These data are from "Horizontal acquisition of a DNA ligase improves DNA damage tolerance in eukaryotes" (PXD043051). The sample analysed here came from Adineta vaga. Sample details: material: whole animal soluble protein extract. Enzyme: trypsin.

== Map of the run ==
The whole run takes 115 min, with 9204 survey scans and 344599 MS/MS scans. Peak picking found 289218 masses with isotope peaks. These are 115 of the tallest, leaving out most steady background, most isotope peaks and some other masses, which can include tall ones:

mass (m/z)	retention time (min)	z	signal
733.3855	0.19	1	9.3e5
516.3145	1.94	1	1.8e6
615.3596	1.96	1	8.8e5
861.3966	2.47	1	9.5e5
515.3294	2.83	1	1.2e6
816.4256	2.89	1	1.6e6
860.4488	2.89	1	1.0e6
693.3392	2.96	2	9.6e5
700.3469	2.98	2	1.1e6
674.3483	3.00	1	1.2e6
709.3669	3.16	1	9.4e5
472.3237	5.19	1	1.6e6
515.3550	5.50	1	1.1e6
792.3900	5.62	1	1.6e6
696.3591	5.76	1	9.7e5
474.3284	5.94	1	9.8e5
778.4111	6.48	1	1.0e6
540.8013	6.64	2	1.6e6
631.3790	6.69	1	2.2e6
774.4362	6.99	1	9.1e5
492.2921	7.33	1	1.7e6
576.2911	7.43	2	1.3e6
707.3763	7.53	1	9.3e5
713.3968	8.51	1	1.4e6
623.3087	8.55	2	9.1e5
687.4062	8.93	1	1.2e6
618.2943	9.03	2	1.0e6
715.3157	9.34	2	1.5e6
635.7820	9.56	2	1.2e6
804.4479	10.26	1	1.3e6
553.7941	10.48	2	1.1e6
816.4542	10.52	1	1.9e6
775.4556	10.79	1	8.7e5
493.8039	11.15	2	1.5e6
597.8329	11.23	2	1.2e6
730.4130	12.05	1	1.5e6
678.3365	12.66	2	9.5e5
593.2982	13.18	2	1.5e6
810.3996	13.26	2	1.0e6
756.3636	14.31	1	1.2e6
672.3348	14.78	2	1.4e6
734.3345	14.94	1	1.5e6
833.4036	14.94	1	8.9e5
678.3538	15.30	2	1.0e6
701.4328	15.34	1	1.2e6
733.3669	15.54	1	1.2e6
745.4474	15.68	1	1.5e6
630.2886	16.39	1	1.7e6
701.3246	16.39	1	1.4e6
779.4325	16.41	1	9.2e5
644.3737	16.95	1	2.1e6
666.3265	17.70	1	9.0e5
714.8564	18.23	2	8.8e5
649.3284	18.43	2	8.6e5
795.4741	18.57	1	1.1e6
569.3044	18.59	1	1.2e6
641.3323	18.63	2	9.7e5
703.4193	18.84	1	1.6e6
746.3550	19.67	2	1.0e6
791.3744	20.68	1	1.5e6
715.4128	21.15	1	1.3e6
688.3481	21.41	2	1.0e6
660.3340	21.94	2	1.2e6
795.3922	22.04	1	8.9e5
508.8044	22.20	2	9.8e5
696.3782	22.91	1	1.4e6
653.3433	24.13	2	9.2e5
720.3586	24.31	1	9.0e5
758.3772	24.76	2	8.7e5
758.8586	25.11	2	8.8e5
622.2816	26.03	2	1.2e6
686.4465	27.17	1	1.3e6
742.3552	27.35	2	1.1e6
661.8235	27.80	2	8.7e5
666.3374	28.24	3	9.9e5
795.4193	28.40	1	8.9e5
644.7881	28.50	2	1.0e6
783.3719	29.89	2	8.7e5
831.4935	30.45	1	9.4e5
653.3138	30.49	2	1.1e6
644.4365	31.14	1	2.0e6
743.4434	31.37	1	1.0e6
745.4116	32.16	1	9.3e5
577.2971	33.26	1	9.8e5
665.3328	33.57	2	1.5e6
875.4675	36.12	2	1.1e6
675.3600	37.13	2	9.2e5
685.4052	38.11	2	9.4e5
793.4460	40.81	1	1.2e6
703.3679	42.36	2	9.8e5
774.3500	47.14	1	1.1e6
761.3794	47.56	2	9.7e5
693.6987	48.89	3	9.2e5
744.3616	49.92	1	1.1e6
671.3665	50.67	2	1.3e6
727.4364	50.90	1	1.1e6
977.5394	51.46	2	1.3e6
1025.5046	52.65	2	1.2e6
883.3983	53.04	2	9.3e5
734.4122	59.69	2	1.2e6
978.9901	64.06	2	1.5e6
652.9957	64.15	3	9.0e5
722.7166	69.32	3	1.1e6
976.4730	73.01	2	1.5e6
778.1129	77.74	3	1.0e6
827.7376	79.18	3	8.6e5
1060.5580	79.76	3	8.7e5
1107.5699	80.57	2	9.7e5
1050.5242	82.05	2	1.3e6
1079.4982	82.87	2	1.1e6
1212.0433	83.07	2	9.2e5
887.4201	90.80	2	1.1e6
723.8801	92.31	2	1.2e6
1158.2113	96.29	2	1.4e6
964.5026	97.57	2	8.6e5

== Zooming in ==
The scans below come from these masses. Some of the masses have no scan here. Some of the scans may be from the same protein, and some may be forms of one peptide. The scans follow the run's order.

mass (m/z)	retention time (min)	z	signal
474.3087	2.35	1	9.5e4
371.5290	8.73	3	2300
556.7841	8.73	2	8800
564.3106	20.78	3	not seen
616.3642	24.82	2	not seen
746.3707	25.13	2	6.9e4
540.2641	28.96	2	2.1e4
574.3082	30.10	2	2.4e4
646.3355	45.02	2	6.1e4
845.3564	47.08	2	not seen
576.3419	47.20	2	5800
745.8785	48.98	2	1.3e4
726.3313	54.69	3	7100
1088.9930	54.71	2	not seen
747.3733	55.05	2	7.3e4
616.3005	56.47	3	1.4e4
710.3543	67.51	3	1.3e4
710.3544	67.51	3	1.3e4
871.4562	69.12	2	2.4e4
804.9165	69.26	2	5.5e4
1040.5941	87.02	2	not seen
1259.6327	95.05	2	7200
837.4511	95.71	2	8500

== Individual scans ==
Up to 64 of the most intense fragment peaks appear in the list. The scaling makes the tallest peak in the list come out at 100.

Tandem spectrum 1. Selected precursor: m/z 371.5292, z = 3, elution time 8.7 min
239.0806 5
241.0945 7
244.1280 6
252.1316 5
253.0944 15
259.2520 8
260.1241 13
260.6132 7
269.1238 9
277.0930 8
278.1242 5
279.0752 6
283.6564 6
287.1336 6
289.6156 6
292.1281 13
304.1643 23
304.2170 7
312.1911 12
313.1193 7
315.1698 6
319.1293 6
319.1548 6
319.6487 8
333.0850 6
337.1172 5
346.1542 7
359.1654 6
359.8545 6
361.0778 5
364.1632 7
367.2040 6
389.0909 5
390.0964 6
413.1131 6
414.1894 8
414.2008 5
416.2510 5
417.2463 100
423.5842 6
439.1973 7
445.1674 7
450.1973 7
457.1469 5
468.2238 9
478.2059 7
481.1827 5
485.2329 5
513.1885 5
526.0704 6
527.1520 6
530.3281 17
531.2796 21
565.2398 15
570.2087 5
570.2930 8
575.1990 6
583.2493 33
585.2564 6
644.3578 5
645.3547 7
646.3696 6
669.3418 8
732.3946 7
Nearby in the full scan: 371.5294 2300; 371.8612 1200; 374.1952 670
Sequences that fit:
1) HDKSDLLER, 0.99
Protein: Tripeptidyl-peptidase 2 (EDS130_LOCUS43225, A0A815TU03, Adineta ricciae)
Annotation: internal DK 244.1280; b(2) 253.0944; y(2)-NH3 287.1336; b(5)++ 292.1281; y(2) 304.1643; b(3)-NH3 364.1632; y(3) 417.2463; b(4) 468.2238; y(4) 530.3281; b(5)-H2O 565.2398; b(5) 583.2493; y(5) 645.3547; y(6) 732.3946

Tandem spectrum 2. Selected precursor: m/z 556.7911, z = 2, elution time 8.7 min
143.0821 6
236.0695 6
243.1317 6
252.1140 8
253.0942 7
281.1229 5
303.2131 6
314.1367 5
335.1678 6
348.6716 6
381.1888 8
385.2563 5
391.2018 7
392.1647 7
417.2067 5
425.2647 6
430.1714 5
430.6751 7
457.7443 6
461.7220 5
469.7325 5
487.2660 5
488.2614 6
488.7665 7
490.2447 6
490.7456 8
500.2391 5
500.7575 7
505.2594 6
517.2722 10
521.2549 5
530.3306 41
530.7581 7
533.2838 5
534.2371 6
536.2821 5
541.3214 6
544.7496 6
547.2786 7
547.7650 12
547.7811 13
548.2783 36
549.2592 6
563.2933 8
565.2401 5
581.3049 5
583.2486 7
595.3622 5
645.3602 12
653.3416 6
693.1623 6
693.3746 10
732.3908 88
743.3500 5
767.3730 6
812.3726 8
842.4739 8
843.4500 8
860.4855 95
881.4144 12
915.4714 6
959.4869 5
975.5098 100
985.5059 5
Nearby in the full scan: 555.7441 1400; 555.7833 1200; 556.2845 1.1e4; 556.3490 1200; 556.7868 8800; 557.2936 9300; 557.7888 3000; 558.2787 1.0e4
The same neutral mass as scan 1, in a different charge state and at about the same time. Shared peaks include scan 1's b(2), b(5), y(4), y(5) and y(6).
Sequences that fit:
1) HDKSDLLER, 0.99
Protein: Tripeptidyl-peptidase 2 (EDS130_LOCUS43225, A0A815TU03, Adineta ricciae)
Annotation: b(2) 253.0942; b(6)++ 348.6716; b(3) 381.1888; b(8)++ 469.7325; y(8)++ 488.2614; y(8)++ iso1 488.7665; y(4) 530.3306; precursor-H2O++ 547.7811; precursor-NH3++ 548.2783; b(5)-H2O 565.2401; b(5) 583.2486; y(5) 645.3602; y(6) 732.3908; y(7)-H2O 842.4739; y(7)-NH3 843.4500; y(7) 860.4855; y(8) 975.5098

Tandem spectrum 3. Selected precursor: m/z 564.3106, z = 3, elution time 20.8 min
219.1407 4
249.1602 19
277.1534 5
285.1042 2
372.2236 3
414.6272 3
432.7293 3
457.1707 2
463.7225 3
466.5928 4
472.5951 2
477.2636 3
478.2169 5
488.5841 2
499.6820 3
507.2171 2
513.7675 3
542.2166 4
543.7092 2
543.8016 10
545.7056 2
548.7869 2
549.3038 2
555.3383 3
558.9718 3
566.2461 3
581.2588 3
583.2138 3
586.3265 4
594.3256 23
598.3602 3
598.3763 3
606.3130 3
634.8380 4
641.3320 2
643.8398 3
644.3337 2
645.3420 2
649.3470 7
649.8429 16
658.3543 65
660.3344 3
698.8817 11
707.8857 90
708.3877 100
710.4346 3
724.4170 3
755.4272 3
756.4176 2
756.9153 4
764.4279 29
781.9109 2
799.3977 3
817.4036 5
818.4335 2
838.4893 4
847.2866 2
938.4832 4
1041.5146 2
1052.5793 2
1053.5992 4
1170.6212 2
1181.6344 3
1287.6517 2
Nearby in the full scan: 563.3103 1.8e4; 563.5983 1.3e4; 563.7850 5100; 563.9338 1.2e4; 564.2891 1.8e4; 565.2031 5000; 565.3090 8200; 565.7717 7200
Sequences that fit:
1) YLVQTLRPNKN[+0.9840]ESK, 0.90
Protein: a variant or close relative of Tripeptidyl-peptidase 2 (EDS130_LOCUS43225, A0A815TU03, Adineta ricciae)
Annotation: a(2) 249.1602; b(2) 277.1534; y(4) 478.2169; y(9)++ 543.8016; y(10)++ 594.3256; b(10)-H2O++ 598.3602; y(5) 606.3130; y(11)-H2O++ 649.3470; y(11)-NH3++ 649.8429; y(11)++ 658.3543; y(12)-H2O++ 698.8817; y(12)++ 707.8857; y(12)++ iso1 708.3877; y(13)-H2O++ 755.4272; y(13)++ 764.4279; y(7)-H2O 799.3977; y(7) 817.4036; y(10)-NH3 1170.6212

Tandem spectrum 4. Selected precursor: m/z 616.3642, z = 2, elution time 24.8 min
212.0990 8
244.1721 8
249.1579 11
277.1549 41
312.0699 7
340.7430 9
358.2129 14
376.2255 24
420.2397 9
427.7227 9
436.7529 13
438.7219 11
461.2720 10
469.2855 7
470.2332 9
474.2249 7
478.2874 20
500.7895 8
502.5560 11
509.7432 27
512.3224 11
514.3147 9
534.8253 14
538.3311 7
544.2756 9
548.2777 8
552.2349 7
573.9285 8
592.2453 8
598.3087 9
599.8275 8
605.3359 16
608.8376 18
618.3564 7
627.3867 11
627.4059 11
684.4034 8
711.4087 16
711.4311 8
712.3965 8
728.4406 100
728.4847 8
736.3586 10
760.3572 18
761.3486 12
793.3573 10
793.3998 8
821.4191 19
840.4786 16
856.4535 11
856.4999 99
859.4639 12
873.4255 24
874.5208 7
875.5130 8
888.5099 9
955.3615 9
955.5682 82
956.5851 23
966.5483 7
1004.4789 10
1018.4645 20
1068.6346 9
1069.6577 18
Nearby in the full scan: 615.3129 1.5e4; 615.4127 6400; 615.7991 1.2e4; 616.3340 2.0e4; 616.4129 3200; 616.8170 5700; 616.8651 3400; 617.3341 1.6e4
Relative to scan 3, the neutral mass is about 459.20 Da lighter. The peaks in common include that scan's b(2). Moved by the same mass, divided by the ion's charge: that scan's y(7) to 358.2129 (y(3) here), y(12)++ to 478.2874 (y(8)++ here), y(13)++ to 534.8253 (y(9)++ here).
Sequences that fit:
1) YLVQTLRPNK, 0.99
Protein: a variant or close relative of Tripeptidyl-peptidase 2 (EDS130_LOCUS43225, A0A815TU03, Adineta ricciae)
Annotation: a(2) 249.1579; b(2) 277.1549; y(3) 358.2129; b(3) 376.2255; y(7)-NH3++ 420.2397; y(8)-H2O++ 469.2855; y(8)++ 478.2874; y(4) 514.3147; y(9)++ 534.8253; b(5) 605.3359; y(5) 627.3867; y(6)-NH3 711.4087; y(6) 728.4406; y(7) 856.4999; b(7) 874.5208; y(8) 955.5682; y(9) 1068.6346

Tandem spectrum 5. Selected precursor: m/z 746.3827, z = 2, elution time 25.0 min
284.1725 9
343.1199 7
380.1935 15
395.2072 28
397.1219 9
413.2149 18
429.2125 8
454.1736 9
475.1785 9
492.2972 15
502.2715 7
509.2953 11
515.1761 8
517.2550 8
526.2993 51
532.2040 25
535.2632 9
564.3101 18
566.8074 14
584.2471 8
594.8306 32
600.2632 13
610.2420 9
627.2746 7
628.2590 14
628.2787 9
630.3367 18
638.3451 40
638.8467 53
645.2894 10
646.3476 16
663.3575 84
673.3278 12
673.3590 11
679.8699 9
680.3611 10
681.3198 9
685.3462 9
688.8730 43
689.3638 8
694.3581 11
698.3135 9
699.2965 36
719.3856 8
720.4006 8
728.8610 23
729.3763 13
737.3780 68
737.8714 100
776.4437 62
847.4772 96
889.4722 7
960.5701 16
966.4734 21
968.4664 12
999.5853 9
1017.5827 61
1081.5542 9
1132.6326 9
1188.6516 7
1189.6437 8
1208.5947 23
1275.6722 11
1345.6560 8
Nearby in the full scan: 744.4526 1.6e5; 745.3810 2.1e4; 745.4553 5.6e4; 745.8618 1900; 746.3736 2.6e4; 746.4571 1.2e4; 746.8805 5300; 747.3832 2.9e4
Sequences that fit: no peptide assigned

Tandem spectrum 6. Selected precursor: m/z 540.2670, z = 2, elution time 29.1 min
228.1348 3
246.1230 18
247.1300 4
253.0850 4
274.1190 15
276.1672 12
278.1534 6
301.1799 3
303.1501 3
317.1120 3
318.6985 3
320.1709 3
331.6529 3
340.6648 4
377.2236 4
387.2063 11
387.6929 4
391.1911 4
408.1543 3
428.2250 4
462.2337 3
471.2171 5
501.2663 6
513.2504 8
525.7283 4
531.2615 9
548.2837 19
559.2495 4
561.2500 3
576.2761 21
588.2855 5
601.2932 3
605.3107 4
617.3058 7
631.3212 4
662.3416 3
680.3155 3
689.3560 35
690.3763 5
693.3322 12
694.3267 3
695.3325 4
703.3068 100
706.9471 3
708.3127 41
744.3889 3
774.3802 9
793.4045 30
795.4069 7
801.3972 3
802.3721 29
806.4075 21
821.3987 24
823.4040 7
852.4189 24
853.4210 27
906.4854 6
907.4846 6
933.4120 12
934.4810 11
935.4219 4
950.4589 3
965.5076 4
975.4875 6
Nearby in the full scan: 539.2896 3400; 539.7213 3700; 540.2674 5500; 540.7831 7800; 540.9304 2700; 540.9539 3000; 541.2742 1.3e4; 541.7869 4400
Sequences that fit: unknown

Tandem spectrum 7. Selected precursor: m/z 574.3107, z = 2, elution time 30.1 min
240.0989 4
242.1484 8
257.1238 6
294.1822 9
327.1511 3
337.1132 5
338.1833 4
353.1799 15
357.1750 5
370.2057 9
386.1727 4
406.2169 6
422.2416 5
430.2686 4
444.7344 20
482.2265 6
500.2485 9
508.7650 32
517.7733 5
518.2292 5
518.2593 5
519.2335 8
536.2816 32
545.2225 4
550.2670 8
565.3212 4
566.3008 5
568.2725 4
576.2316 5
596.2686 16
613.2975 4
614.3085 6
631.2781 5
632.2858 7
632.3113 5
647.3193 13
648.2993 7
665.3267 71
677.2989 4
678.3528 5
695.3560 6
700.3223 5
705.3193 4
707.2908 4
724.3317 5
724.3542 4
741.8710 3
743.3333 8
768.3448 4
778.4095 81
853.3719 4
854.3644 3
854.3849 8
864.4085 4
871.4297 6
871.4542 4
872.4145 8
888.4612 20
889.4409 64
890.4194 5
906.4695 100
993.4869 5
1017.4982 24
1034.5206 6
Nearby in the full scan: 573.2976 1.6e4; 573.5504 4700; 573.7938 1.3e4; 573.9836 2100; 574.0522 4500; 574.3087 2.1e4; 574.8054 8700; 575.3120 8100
Sequences that fit:
1) LQQLENQFK, 0.99
Protein: Tripeptidyl-peptidase 2 (EDS130_LOCUS43225, A0A815TU03, Adineta ricciae)
Annotation: b(2) 242.1484; internal QQ 257.1238; y(2) 294.1822; b(3)-NH3 353.1799; internal LEN 357.1750; b(3) 370.2057; y(3) 422.2416; y(7)-H2O++ 444.7344; y(8)-H2O++ 508.7650; y(8)++ 517.7733; y(4) 536.2816; y(5)-H2O 647.3193; y(5)-NH3 648.2993; y(5) 665.3267; y(6) 778.4095; y(7)-H2O 888.4612; y(7)-NH3 889.4409; y(7) 906.4695; y(8)-NH3 1017.4982; y(8) 1034.5206

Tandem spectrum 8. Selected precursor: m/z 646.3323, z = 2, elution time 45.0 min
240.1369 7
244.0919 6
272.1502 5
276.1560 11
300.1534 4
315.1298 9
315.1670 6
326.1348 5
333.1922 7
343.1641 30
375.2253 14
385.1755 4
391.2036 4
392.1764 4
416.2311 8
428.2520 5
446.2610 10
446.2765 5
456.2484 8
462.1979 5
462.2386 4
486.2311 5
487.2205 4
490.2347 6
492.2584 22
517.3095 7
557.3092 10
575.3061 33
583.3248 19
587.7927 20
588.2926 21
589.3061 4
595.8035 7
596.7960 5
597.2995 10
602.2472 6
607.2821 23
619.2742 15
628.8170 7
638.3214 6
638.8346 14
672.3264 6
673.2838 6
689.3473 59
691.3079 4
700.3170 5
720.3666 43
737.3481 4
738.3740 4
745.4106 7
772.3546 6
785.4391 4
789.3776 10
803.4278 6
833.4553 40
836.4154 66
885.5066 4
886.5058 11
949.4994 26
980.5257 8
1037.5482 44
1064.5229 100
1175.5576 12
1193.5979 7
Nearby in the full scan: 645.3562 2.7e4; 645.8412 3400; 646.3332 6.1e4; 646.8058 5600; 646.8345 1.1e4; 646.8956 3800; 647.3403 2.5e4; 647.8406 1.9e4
Sequences that fit:
1) VQDLFNEAVEK, 0.99
Protein: Tripeptidyl-peptidase 2 (EDS130_LOCUS43225, A0A815TU03, Adineta ricciae)
Annotation: internal QD 244.0919; y(2) 276.1560; internal EAV 300.1534; internal NEA 315.1298; a(3) 315.1670; b(3)-NH3 326.1348; b(3) 343.1641; y(3) 375.2253; y(4)-H2O 428.2520; y(4) 446.2610; b(4) 456.2484; internal FNEA 462.1979; y(5) 575.3061; y(10)-H2O++ 587.7927; y(10)-H2O++ iso1 588.2926; y(10)++ 596.7960; y(6)-NH3 672.3264; y(6) 689.3473; y(7) 836.4154; y(8) 949.4994; y(9) 1064.5229; y(10)-NH3 1175.5576

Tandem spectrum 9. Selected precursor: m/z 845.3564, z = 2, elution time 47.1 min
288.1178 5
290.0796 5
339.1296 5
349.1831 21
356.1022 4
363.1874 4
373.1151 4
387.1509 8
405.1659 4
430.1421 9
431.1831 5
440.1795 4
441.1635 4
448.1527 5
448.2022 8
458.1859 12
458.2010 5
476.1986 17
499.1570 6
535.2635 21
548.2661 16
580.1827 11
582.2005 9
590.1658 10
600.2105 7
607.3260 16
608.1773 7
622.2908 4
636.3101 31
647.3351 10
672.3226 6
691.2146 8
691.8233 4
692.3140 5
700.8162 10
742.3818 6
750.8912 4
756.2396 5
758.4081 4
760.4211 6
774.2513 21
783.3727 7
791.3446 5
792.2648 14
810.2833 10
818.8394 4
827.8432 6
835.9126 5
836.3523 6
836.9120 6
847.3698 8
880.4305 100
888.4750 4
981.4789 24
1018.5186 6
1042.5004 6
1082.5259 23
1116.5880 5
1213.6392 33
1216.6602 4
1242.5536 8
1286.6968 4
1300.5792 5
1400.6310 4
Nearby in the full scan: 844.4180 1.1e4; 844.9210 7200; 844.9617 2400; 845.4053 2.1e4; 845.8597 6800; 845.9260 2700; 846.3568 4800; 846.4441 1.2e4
Sequences that fit:
1) EC[+57.0215]TGC[+57.0215]TTPFTWSSR, 0.99
Protein: Tripeptidyl-peptidase 2 (EDS130_LOCUS43225, A0A815TU03, Adineta ricciae)
Annotation: b(2) 290.0796; y(3) 349.1831; b(3)-H2O 373.1151; b(4)-H2O 430.1421; b(4) 448.1527; y(4) 535.2635; a(5) 580.1827; b(5)-H2O 590.1658; b(5) 608.1773; y(5) 636.3101; b(6)-H2O 691.2146; y(12)-H2O++ 691.8233; y(12)-NH3++ 692.3140; y(12)++ 700.8162; y(6) 783.3727; b(7)-H2O 792.2648; b(7) 810.2833; precursor-H2O++ 836.3523; y(7) 880.4305; y(8) 981.4789; y(9) 1082.5259; y(10) 1242.5536; y(12) 1400.6310

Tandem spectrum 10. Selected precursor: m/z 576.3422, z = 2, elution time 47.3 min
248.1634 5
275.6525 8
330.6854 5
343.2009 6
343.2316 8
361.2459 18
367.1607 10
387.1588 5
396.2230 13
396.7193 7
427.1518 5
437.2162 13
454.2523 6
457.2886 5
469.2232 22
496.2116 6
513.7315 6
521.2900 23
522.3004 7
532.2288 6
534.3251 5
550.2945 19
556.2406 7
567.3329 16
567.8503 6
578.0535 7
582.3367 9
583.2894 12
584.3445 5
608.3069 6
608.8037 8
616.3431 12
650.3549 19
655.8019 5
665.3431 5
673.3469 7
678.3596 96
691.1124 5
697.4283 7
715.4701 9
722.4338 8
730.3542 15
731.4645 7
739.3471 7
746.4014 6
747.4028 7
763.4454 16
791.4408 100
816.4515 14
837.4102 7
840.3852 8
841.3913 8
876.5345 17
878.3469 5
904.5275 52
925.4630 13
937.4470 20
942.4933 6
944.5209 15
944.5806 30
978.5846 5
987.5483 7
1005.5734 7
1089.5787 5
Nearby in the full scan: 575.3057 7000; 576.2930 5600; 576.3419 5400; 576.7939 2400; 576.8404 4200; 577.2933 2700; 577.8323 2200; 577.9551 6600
Sequences that fit: unassigned

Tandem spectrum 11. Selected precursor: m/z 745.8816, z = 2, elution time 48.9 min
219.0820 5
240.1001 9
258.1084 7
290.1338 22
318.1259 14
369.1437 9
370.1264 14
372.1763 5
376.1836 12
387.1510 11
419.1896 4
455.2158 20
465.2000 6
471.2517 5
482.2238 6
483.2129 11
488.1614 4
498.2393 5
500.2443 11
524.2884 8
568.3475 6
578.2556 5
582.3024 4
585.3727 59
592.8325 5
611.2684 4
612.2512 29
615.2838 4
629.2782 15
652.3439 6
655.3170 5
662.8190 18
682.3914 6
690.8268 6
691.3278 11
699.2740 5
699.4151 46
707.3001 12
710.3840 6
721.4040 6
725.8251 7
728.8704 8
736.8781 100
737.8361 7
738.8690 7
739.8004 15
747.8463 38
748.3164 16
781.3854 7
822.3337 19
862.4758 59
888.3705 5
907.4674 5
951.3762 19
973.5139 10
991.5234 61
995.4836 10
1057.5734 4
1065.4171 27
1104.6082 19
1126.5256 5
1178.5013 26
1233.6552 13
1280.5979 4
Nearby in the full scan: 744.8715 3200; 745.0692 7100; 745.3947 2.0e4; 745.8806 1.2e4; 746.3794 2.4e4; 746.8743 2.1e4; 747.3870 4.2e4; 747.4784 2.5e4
Sequences that fit:
1) QEEIEYNPSLIR, 0.99
Protein: a variant or close relative of Tripeptidyl-peptidase 2 (EDS130_LOCUS43225, A0A815TU03, Adineta ricciae)
Annotation: b(2)-H2O 240.1001; b(2) 258.1084; b(3)-H2O 369.1437; b(3)-NH3 370.1264; internal EEI 372.1763; b(3) 387.1510; b(4)-H2O 482.2238; b(4)-NH3 483.2129; y(5)-NH3 568.3475; y(5) 585.3727; b(5)-H2O 611.2684; b(5)-NH3 612.2512; b(5) 629.2782; y(6)-NH3 682.3914; y(6) 699.4151; precursor-H2O++ 736.8781; y(7) 862.4758; b(7)-H2O 888.3705; y(8)-H2O 973.5139; y(8) 991.5234; y(9) 1104.6082; y(10) 1233.6552

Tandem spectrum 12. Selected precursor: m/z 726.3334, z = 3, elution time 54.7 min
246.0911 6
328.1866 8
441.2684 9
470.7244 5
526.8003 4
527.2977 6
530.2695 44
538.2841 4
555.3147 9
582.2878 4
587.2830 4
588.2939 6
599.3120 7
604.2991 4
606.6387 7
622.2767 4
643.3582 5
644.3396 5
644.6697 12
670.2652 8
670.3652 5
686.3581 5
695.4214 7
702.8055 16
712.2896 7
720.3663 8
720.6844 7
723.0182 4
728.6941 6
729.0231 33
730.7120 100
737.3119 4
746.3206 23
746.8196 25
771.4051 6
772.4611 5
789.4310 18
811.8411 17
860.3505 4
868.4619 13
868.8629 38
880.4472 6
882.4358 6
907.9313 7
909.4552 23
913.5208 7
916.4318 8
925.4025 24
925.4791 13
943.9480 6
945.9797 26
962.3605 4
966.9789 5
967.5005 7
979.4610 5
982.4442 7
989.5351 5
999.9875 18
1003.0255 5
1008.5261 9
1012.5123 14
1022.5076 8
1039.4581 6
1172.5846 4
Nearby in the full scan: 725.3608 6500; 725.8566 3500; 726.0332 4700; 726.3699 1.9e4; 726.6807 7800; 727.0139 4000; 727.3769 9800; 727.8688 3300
Sequences that fit:
1) VDIINMSYGEDC[+57.0215]HIPNSGR, 0.99
Protein: Tripeptidyl-peptidase 2 (EDS130_LOCUS43225, A0A815TU03, Adineta ricciae)
Annotation: b(3) 328.1866; b(4) 441.2684; y(8)++ 470.7244; y(5) 530.2695; b(5)-NH3 538.2841; b(5) 555.3147; y(6) 643.3582; b(6) 686.3581; y(12)++ 702.8055; y(13)-H2O++ 737.3119; y(13)++ 746.3206; y(13)++ iso1 746.8196; y(14)++ 811.8411; y(15)-NH3++ 860.3505; y(15)++ 868.8629; y(16)++ 925.4025; y(18)++ 1039.4581

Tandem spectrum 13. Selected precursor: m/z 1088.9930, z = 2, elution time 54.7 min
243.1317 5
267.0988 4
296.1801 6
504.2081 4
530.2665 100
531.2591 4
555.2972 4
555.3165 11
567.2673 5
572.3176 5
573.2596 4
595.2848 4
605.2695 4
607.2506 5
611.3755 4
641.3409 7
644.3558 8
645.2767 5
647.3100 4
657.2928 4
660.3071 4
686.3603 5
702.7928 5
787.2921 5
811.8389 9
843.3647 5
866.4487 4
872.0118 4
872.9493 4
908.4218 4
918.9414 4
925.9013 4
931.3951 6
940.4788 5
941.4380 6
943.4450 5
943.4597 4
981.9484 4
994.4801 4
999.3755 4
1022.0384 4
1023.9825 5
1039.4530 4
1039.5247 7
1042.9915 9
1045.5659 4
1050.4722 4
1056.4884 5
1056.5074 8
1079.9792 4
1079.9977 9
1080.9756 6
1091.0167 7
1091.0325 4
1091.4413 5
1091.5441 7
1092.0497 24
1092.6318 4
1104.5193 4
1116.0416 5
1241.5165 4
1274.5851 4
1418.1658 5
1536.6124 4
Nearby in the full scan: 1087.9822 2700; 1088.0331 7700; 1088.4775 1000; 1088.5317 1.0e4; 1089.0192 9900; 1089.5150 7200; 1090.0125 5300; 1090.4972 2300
The same neutral mass as scan 12, in a different charge state and at about the same time. The peaks in common include scan 12's b(5), b(6), y(5), y(12)++, y(14)++ and y(18)++.
Sequences that fit:
1) VDIINMSYGEDC[+57.0215]HIPNSGR, 0.90
Protein: Tripeptidyl-peptidase 2 (EDS130_LOCUS43225, A0A815TU03, Adineta ricciae)
Annotation: y(5) 530.2665; b(5) 555.3165; b(6) 686.3603; y(12)++ 702.7928; y(14)++ 811.8389; y(17)++ 981.9484; y(18)++ 1039.4530; precursor-H2O++ 1079.9792; b(10)-H2O 1104.5193; y(11) 1241.5165

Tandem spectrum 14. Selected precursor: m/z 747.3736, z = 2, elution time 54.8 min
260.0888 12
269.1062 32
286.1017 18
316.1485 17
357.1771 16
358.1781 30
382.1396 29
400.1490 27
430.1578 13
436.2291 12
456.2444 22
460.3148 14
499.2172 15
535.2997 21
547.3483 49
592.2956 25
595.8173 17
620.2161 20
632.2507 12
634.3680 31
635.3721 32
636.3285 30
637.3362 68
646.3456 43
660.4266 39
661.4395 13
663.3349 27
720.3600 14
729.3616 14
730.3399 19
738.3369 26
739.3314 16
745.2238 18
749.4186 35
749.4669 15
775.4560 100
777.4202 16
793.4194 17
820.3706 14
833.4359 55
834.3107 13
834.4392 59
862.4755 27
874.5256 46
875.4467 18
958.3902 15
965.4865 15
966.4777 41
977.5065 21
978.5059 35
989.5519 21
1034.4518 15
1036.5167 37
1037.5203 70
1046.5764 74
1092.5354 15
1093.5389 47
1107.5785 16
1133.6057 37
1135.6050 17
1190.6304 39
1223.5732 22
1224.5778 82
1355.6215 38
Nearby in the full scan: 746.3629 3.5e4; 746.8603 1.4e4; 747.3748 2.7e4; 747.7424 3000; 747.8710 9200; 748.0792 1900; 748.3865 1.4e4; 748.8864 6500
Sequences that fit:
1) DSTGSGDVDISTIVK, 0.99
Protein: Tripeptidyl-peptidase 2 (EDS130_LOCUS43225, A0A815TU03, Adineta ricciae)
Annotation: internal SGD 260.0888; b(3)-H2O 286.1017; internal DIS 316.1485; b(5)-H2O 430.1578; y(4) 460.3148; y(5) 547.3483; y(12)++ 595.8173; b(7) 620.2161; y(13)-H2O++ 637.3362; y(13)++ 646.3456; y(6) 660.4266; y(7) 775.4560; b(9) 834.3107; y(8) 874.5256; y(9) 989.5519; y(10) 1046.5764; y(11) 1133.6057; y(12) 1190.6304
Likely co-fragmented peptide: HMMDDDLVVFNR, 2+, precursor 746.34. Ions: b(2) 269.1062; b(3) 400.1490; y(3) 436.2291; y(4) 535.2997; y(5) 634.3680; b(6) 745.2238; y(7) 862.4755; y(8) 977.5065; y(9) 1092.5354; y(10) 1223.5732

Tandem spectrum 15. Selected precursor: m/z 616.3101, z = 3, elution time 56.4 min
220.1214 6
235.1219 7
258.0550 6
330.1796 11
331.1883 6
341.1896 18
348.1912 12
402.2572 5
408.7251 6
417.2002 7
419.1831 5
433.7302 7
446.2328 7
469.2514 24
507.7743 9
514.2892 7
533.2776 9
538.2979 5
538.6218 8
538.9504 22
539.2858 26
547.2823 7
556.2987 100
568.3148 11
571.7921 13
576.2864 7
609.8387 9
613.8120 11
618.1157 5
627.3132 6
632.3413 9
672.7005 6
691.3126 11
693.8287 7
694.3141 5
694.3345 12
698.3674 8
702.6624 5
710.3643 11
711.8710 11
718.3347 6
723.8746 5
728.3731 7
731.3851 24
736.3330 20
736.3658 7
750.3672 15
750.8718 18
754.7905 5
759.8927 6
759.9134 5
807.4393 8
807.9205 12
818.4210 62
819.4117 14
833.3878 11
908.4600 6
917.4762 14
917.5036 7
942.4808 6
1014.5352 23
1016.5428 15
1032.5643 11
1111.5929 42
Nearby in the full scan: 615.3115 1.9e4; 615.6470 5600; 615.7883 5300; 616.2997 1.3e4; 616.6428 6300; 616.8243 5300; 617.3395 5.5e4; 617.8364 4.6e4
Sequences that fit:
1) LSFVC[+71.0371]DPPVSYVQHGK, 0.75
2) something unlisted, 0.25
Protein: Tripeptidyl-peptidase 2 (EDS130_LOCUS43225, A0A815TU03, Adineta ricciae), if the peptide is right
Annotation: b(3)-H2O 330.1796; y(3) 341.1896; b(3) 348.1912; y(4) 469.2514; y(9)++ 507.7743; y(10)++ 556.2987; y(5) 568.3148; y(11)++ 613.8120; y(6) 731.3851; b(6) 736.3330; y(13)++ 750.3672; y(13)++ iso1 750.8718; y(7) 818.4210; b(7) 833.3878; y(8) 917.4762; y(9) 1014.5352; y(10) 1111.5929

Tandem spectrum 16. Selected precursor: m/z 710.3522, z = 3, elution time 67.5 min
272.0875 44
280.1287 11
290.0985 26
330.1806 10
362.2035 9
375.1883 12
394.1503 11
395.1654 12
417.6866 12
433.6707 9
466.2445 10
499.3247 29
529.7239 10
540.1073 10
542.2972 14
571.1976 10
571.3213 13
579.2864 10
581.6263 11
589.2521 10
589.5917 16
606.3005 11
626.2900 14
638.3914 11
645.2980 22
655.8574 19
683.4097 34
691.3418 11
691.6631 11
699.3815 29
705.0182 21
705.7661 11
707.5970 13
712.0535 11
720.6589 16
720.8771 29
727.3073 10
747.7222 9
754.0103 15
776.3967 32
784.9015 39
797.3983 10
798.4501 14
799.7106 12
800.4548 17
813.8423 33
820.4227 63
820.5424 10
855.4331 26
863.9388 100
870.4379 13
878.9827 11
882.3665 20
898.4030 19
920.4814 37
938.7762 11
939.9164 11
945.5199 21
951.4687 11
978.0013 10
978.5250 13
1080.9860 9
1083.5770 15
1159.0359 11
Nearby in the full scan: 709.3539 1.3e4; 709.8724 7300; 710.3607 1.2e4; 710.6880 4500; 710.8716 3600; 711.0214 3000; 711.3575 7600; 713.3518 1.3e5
Sequences that fit:
1) SSDISAQMNLHFVQLEPGR, 0.99
Protein: Tripeptidyl-peptidase 2 (EDS130_LOCUS43225, A0A815TU03, Adineta ricciae)
Annotation: b(3)-H2O 272.0875; b(3) 290.0985; y(5) 571.3213; y(6) 699.3815; y(12)++ 720.8771; y(13)-NH3++ 776.3967; y(13)++ 784.9015; y(7) 798.4501; y(14)++ 820.4227; y(15)-NH3++ 855.4331; y(15)++ 863.9388; y(16)++ 920.4814; y(8) 945.5199; y(17)++ 978.0013

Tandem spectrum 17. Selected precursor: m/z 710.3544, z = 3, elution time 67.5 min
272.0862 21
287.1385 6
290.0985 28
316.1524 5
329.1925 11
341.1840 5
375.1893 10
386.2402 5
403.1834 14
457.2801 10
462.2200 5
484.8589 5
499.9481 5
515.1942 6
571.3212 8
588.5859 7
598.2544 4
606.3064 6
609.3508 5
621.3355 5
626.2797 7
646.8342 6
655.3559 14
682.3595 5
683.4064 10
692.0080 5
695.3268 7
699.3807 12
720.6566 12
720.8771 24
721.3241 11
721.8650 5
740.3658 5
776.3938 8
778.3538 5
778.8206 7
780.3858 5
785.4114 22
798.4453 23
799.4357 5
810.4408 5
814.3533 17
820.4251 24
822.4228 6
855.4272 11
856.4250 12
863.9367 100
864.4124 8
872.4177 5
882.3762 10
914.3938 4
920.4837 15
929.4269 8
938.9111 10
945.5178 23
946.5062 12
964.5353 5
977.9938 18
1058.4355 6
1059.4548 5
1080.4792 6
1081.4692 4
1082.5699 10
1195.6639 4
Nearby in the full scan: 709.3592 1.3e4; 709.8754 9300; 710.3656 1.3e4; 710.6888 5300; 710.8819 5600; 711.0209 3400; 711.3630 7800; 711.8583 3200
Same precursor as scan 16 and at about the same time. The peaks in common include that scan's y(6), y(7), y(8), y(12)++, y(14)++, y(15)++, y(16)++ and y(17)++.
Sequences that fit:
1) SSDISAQMNLHFVQLEPGR, 0.99
Protein: Tripeptidyl-peptidase 2 (EDS130_LOCUS43225, A0A815TU03, Adineta ricciae)
Annotation: b(3)-H2O 272.0862; b(3) 290.0985; internal SDI 316.1524; y(3) 329.1925; a(4) 375.1893; b(4) 403.1834; y(5) 571.3212; y(11)++ 655.3559; y(6)-NH3 682.3595; y(6) 699.3807; y(12)++ 720.8771; y(13)-NH3++ 776.3938; y(7) 798.4453; y(14)++ 820.4251; y(15)-NH3++ 855.4272; y(15)++ 863.9367; y(16)++ 920.4837; y(8) 945.5178; y(17)++ 977.9938; y(9) 1082.5699; y(10) 1195.6639

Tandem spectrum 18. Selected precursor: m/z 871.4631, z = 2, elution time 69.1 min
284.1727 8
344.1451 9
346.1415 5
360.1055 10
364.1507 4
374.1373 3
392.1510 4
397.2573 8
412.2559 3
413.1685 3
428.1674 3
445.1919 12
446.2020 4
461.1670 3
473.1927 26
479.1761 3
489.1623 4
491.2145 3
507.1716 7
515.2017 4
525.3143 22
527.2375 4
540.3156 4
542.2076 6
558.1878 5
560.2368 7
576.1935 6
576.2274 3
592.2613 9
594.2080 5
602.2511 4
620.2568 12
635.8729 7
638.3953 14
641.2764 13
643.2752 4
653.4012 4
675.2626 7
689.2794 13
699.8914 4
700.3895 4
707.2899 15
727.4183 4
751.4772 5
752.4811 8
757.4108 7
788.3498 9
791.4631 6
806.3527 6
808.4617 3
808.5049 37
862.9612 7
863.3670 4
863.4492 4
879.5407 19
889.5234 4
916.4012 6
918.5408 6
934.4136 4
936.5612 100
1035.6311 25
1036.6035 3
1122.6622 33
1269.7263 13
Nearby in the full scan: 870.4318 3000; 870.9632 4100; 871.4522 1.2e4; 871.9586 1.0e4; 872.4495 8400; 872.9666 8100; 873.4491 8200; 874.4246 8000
Sequences that fit:
1) IDDEFSVGAGLLQIHK, 0.99
Protein: Tripeptidyl-peptidase 2 (EDS130_LOCUS43225, A0A815TU03, Adineta ricciae)
Annotation: y(2) 284.1727; b(3) 344.1451; internal EFS-H2O 346.1415; internal DDE 360.1055; internal EFS 364.1507; y(3) 397.2573; internal GLLQ 412.2559; a(4) 445.1919; b(4) 473.1927; internal DEFS 479.1761; internal DDEF 507.1716; y(4) 525.3143; a(5) 592.2613; b(5)-H2O 602.2511; b(5) 620.2568; y(5) 638.3953; b(6)-H2O 689.2794; y(13)++ 699.8914; y(13)++ iso1 700.3895; b(6) 707.2899; y(6) 751.4772; y(14)++ 757.4108; b(7)-H2O 788.3498; b(7) 806.3527; y(7) 808.5049; b(8) 863.3670; y(8) 879.5407; b(9)-H2O 916.4012; b(9) 934.4136; y(9) 936.5612; y(10) 1035.6311; y(11) 1122.6622; y(12) 1269.7263

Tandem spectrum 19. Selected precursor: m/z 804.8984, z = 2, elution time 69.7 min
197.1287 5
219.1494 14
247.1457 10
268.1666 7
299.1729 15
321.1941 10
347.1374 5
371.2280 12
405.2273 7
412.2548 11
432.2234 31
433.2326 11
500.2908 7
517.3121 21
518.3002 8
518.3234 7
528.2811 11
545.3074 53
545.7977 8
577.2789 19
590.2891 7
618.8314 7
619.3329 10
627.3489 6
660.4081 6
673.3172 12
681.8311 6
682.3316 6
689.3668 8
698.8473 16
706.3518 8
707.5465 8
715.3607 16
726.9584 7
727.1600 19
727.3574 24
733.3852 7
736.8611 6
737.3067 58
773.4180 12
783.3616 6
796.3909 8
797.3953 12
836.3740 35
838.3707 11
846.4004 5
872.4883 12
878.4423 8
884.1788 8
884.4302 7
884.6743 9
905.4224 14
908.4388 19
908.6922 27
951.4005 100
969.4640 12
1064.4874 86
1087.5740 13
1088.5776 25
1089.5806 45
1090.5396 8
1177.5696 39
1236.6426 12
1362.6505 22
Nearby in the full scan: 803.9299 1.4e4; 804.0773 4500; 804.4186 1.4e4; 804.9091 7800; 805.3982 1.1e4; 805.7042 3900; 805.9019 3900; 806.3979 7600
Sequences that fit:
1) FVGQIIDVC[+57.0215]GDVMR, 0.99
Protein: NmrA-like family domain-containing protein 1 (B3G476, Adineta vaga)
Annotation: a(2) 219.1494; b(2) 247.1457; internal GQI 299.1729; y(3) 405.2273; internal GQII 412.2548; b(4) 432.2234; a(5) 517.3121; b(5)-NH3 528.2811; b(5) 545.3074; y(5) 577.2789; y(12)-NH3++ 673.3172; y(12)++ 681.8311; y(12)++ iso1 682.3316; y(6) 737.3067; b(7) 773.4180; precursor-NH3++ 796.3909; y(7) 836.3740; b(8) 872.4883; y(8) 951.4005; y(9) 1064.4874; y(10) 1177.5696; y(12) 1362.6505

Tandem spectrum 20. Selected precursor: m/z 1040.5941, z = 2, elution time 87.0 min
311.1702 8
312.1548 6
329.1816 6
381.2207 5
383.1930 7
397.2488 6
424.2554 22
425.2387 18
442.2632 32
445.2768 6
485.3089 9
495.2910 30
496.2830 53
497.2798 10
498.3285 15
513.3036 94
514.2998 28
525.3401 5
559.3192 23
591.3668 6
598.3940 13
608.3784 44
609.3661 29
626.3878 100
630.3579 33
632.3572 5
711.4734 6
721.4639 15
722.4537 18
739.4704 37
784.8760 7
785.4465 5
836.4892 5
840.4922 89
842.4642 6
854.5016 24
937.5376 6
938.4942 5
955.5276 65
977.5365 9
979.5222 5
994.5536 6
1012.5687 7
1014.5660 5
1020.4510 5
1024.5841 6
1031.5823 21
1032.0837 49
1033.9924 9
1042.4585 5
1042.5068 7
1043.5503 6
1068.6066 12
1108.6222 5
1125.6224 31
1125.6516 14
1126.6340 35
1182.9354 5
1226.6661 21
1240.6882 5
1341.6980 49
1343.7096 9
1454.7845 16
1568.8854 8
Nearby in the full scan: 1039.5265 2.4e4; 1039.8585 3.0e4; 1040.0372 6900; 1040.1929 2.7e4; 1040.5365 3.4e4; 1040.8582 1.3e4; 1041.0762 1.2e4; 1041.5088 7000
Sequences that fit:
1) QVTIAILDTGIDPLANGLQK, 0.99
Protein: a variant or close relative of Tripeptidyl-peptidase 2 (EDS130_LOCUS43225, A0A815TU03, Adineta ricciae)
Annotation: b(3)-H2O 311.1702; b(3)-NH3 312.1548; b(3) 329.1816; internal GIDP 383.1930; b(4)-H2O 424.2554; b(4)-NH3 425.2387; b(4) 442.2632; y(4) 445.2768; a(5) 485.3089; b(5)-H2O 495.2910; b(5) 513.3036; y(5) 559.3192; a(6) 598.3940; b(6)-H2O 608.3784; b(6)-NH3 609.3661; b(6) 626.3878; y(6) 630.3579; a(7) 711.4734; b(7)-H2O 721.4639; b(7) 739.4704; b(8)-H2O 836.4892; y(8) 840.4922; b(8) 854.5016; b(9)-H2O 937.5376; y(9)-NH3 938.4942; b(10)-H2O 994.5536; b(10) 1012.5687; precursor-H2O++ 1031.5823; precursor-NH3++ 1032.0837; y(10) 1068.6066; b(11)-NH3 1108.6222; y(11) 1125.6224; b(11) 1125.6516; y(11) iso1 1126.6340; y(12) 1226.6661; b(12) 1240.6882; y(13) 1341.6980; y(14) 1454.7845

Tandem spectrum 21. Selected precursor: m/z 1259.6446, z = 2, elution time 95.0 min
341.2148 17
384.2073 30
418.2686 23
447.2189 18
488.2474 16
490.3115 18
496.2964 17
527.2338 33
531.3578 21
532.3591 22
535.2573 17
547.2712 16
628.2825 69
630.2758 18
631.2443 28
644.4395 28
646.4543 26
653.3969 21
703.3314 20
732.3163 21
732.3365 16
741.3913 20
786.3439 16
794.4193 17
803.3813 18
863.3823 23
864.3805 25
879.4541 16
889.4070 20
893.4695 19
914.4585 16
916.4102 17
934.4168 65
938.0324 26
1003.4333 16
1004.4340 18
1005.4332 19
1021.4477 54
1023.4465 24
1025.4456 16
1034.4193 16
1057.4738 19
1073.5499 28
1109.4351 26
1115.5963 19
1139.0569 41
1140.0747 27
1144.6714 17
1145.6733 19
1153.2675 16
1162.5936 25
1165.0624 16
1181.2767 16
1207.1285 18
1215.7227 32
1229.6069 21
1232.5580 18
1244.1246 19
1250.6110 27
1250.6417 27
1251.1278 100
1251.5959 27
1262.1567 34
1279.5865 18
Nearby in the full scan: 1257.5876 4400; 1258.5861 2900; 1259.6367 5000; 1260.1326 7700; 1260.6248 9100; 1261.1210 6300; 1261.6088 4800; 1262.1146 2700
Sequences that fit:
1) QLMNGTSMASPNAAGC[+57.0215]VALLLSALK, 0.99
Protein: Tripeptidyl-peptidase 2 (EDS130_LOCUS43225, A0A815TU03, Adineta ricciae)
Annotation: y(4) 418.2686; b(5)-NH3 527.2338; y(5) 531.3578; b(6)-NH3 628.2825; y(6) 644.4395; b(7) 732.3365; b(8) 863.3823; b(8) iso1 864.3805; b(9)-H2O 916.4102; b(9) 934.4168; b(10)-H2O 1003.4333; b(10)-NH3 1004.4340; b(10)-NH3 iso1 1005.4332; b(10) 1021.4477; y(22)++ 1073.5499; y(11) 1144.6714; y(11) iso1 1145.6733; y(12) 1215.7227; b(12) 1232.5580; precursor-H2O++ 1250.6417; precursor-NH3++ 1251.1278

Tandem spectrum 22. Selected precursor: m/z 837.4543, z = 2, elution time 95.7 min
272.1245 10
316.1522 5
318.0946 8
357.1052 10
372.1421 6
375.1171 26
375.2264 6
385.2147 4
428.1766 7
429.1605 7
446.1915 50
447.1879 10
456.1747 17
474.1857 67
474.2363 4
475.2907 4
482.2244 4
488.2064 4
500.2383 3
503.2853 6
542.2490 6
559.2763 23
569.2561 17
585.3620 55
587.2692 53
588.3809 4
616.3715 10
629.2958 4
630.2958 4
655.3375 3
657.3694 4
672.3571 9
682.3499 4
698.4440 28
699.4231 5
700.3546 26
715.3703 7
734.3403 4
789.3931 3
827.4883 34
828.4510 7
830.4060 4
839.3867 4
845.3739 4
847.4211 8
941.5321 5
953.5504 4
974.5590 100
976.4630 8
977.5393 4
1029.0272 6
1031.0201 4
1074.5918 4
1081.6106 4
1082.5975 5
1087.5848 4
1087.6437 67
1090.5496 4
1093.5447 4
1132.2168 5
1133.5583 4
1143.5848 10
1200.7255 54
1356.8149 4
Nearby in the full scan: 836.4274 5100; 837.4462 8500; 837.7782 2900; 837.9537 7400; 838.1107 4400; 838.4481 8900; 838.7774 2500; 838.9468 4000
Sequences that fit:
1) SDDGVIIFELPIDLK, 0.99
Protein: NmrA-like family domain-containing protein 1 (B3G476, Adineta vaga)
Annotation: internal DGV 272.1245; b(3) 318.0946; b(4)-H2O 357.1052; b(4) 375.1171; y(3) 375.2264; a(5) 446.1915; b(5)-H2O 456.1747; b(5) 474.1857; internal IIFE 503.2853; a(6) 559.2763; b(6)-H2O 569.2561; y(5) 585.3620; b(6) 587.2692; a(7) 672.3571; b(7)-H2O 682.3499; y(6) 698.4440; b(7) 700.3546; y(7) 827.4883; precursor-H2O++ 828.4510; b(8) 847.4211; y(8) 974.5590; b(9) 976.4630; y(9) 1087.6437; y(10) 1200.7255; y(12) 1356.8149

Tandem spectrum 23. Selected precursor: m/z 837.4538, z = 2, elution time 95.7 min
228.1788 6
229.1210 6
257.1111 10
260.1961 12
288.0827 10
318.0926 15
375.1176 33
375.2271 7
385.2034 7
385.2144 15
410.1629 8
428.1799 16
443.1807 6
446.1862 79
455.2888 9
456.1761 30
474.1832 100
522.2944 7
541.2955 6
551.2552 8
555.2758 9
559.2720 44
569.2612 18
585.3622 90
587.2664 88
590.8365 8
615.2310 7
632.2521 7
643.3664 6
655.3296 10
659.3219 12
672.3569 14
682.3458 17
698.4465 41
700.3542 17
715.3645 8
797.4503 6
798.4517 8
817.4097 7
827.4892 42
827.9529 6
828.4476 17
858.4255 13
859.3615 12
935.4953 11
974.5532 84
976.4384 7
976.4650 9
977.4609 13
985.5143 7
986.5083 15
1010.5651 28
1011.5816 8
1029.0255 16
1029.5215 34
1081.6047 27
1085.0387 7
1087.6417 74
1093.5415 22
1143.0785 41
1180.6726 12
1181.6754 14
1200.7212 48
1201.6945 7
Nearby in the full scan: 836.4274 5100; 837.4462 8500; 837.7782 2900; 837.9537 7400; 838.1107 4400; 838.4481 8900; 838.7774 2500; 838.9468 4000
The same precursor as scan 22 and at about the same time. The peaks in common include scan 22's b(9), y(3), y(5), y(6), y(7), y(8), y(9) and y(10).
Sequences that fit:
1) SDDGVIIFELPIDLK, 0.99
Protein: NmrA-like family domain-containing protein 1 (B3G476, Adineta vaga)
Annotation: internal ID 229.1210; y(2) 260.1961; internal DDG 288.0827; b(3) 318.0926; b(4) 375.1176; y(3) 375.2271; a(5) 446.1862; b(5)-H2O 456.1761; b(5) 474.1832; a(6) 559.2720; b(6)-H2O 569.2612; y(5) 585.3622; b(6) 587.2664; a(7) 672.3569; b(7)-H2O 682.3458; y(6) 698.4465; b(7) 700.3542; y(7) 827.4892; precursor-H2O++ 828.4476; y(8) 974.5532; b(9) 976.4650; y(9) 1087.6417; y(10) 1200.7212
Likely co-fragmented peptide: IIVESSNDVC[+57.0215]TIVAGGVTLHEAVK, 3+, precursor 837.78. Ions: b(4) 455.2888; y(7) 797.4503; b(8) 858.4255; y(10) 1010.5651; y(11) 1081.6047; y(12) 1180.6726

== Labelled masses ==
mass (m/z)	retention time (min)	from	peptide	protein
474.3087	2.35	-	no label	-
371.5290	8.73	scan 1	HDKSDLLER	Tripeptidyl-peptidase 2 (A0A815TU03)
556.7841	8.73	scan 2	HDKSDLLER	Tripeptidyl-peptidase 2 (A0A815TU03)
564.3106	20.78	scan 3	YLVQTLRPNKN[+0.9840]ESK	a variant or close relative of Tripeptidyl-peptidase 2 (A0A815TU03)
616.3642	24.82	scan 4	YLVQTLRPNK	a variant or close relative of Tripeptidyl-peptidase 2 (A0A815TU03)
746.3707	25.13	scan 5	no label	-
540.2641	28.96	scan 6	no label	-
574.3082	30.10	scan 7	LQQLENQFK	Tripeptidyl-peptidase 2 (A0A815TU03)
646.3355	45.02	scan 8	VQDLFNEAVEK	Tripeptidyl-peptidase 2 (A0A815TU03)
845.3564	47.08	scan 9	EC[+57.0215]TGC[+57.0215]TTPFTWSSR	Tripeptidyl-peptidase 2 (A0A815TU03)
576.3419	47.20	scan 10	no label	-
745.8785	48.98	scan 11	QEEIEYNPSLIR	a variant or close relative of Tripeptidyl-peptidase 2 (A0A815TU03)
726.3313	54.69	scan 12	VDIINMSYGEDC[+57.0215]HIPNSGR	Tripeptidyl-peptidase 2 (A0A815TU03)
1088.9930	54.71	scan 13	VDIINMSYGEDC[+57.0215]HIPNSGR	Tripeptidyl-peptidase 2 (A0A815TU03)
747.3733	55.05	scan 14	DSTGSGDVDISTIVK	Tripeptidyl-peptidase 2 (A0A815TU03)
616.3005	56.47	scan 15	LSFVC[+71.0371]DPPVSYVQHGK (uncertain)	Tripeptidyl-peptidase 2 (A0A815TU03), if the peptide is right
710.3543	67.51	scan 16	SSDISAQMNLHFVQLEPGR	Tripeptidyl-peptidase 2 (A0A815TU03)
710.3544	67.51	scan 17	SSDISAQMNLHFVQLEPGR	Tripeptidyl-peptidase 2 (A0A815TU03)
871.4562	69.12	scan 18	IDDEFSVGAGLLQIHK	Tripeptidyl-peptidase 2 (A0A815TU03)
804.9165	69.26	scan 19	FVGQIIDVC[+57.0215]GDVMR	NmrA-like family domain-containing protein 1 (B3G476)
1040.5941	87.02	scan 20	QVTIAILDTGIDPLANGLQK	a variant or close relative of Tripeptidyl-peptidase 2 (A0A815TU03)
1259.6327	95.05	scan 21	QLMNGTSMASPNAAGC[+57.0215]VALLLSALK	Tripeptidyl-peptidase 2 (A0A815TU03)
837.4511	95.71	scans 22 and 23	SDDGVIIFELPIDLK	NmrA-like family domain-containing protein 1 (B3G476)

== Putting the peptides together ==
- Scans 1, 2, 3, 4, 7, 8, 9, 11, 12, 13, 14, 16, 17, 18, 20 and 21: 13 peptides of Tripeptidyl-peptidase 2 (EDS130_LOCUS43225, A0A815TU03, Adineta ricciae) or of its close relatives. Scan 15 may belong here too.
- Scans 19, 22 and 23: 2 peptides of NmrA-like family domain-containing protein 1 (B3G476, Adineta vaga). These scans cover residues 63-77 and 102-115 of its 199 residues.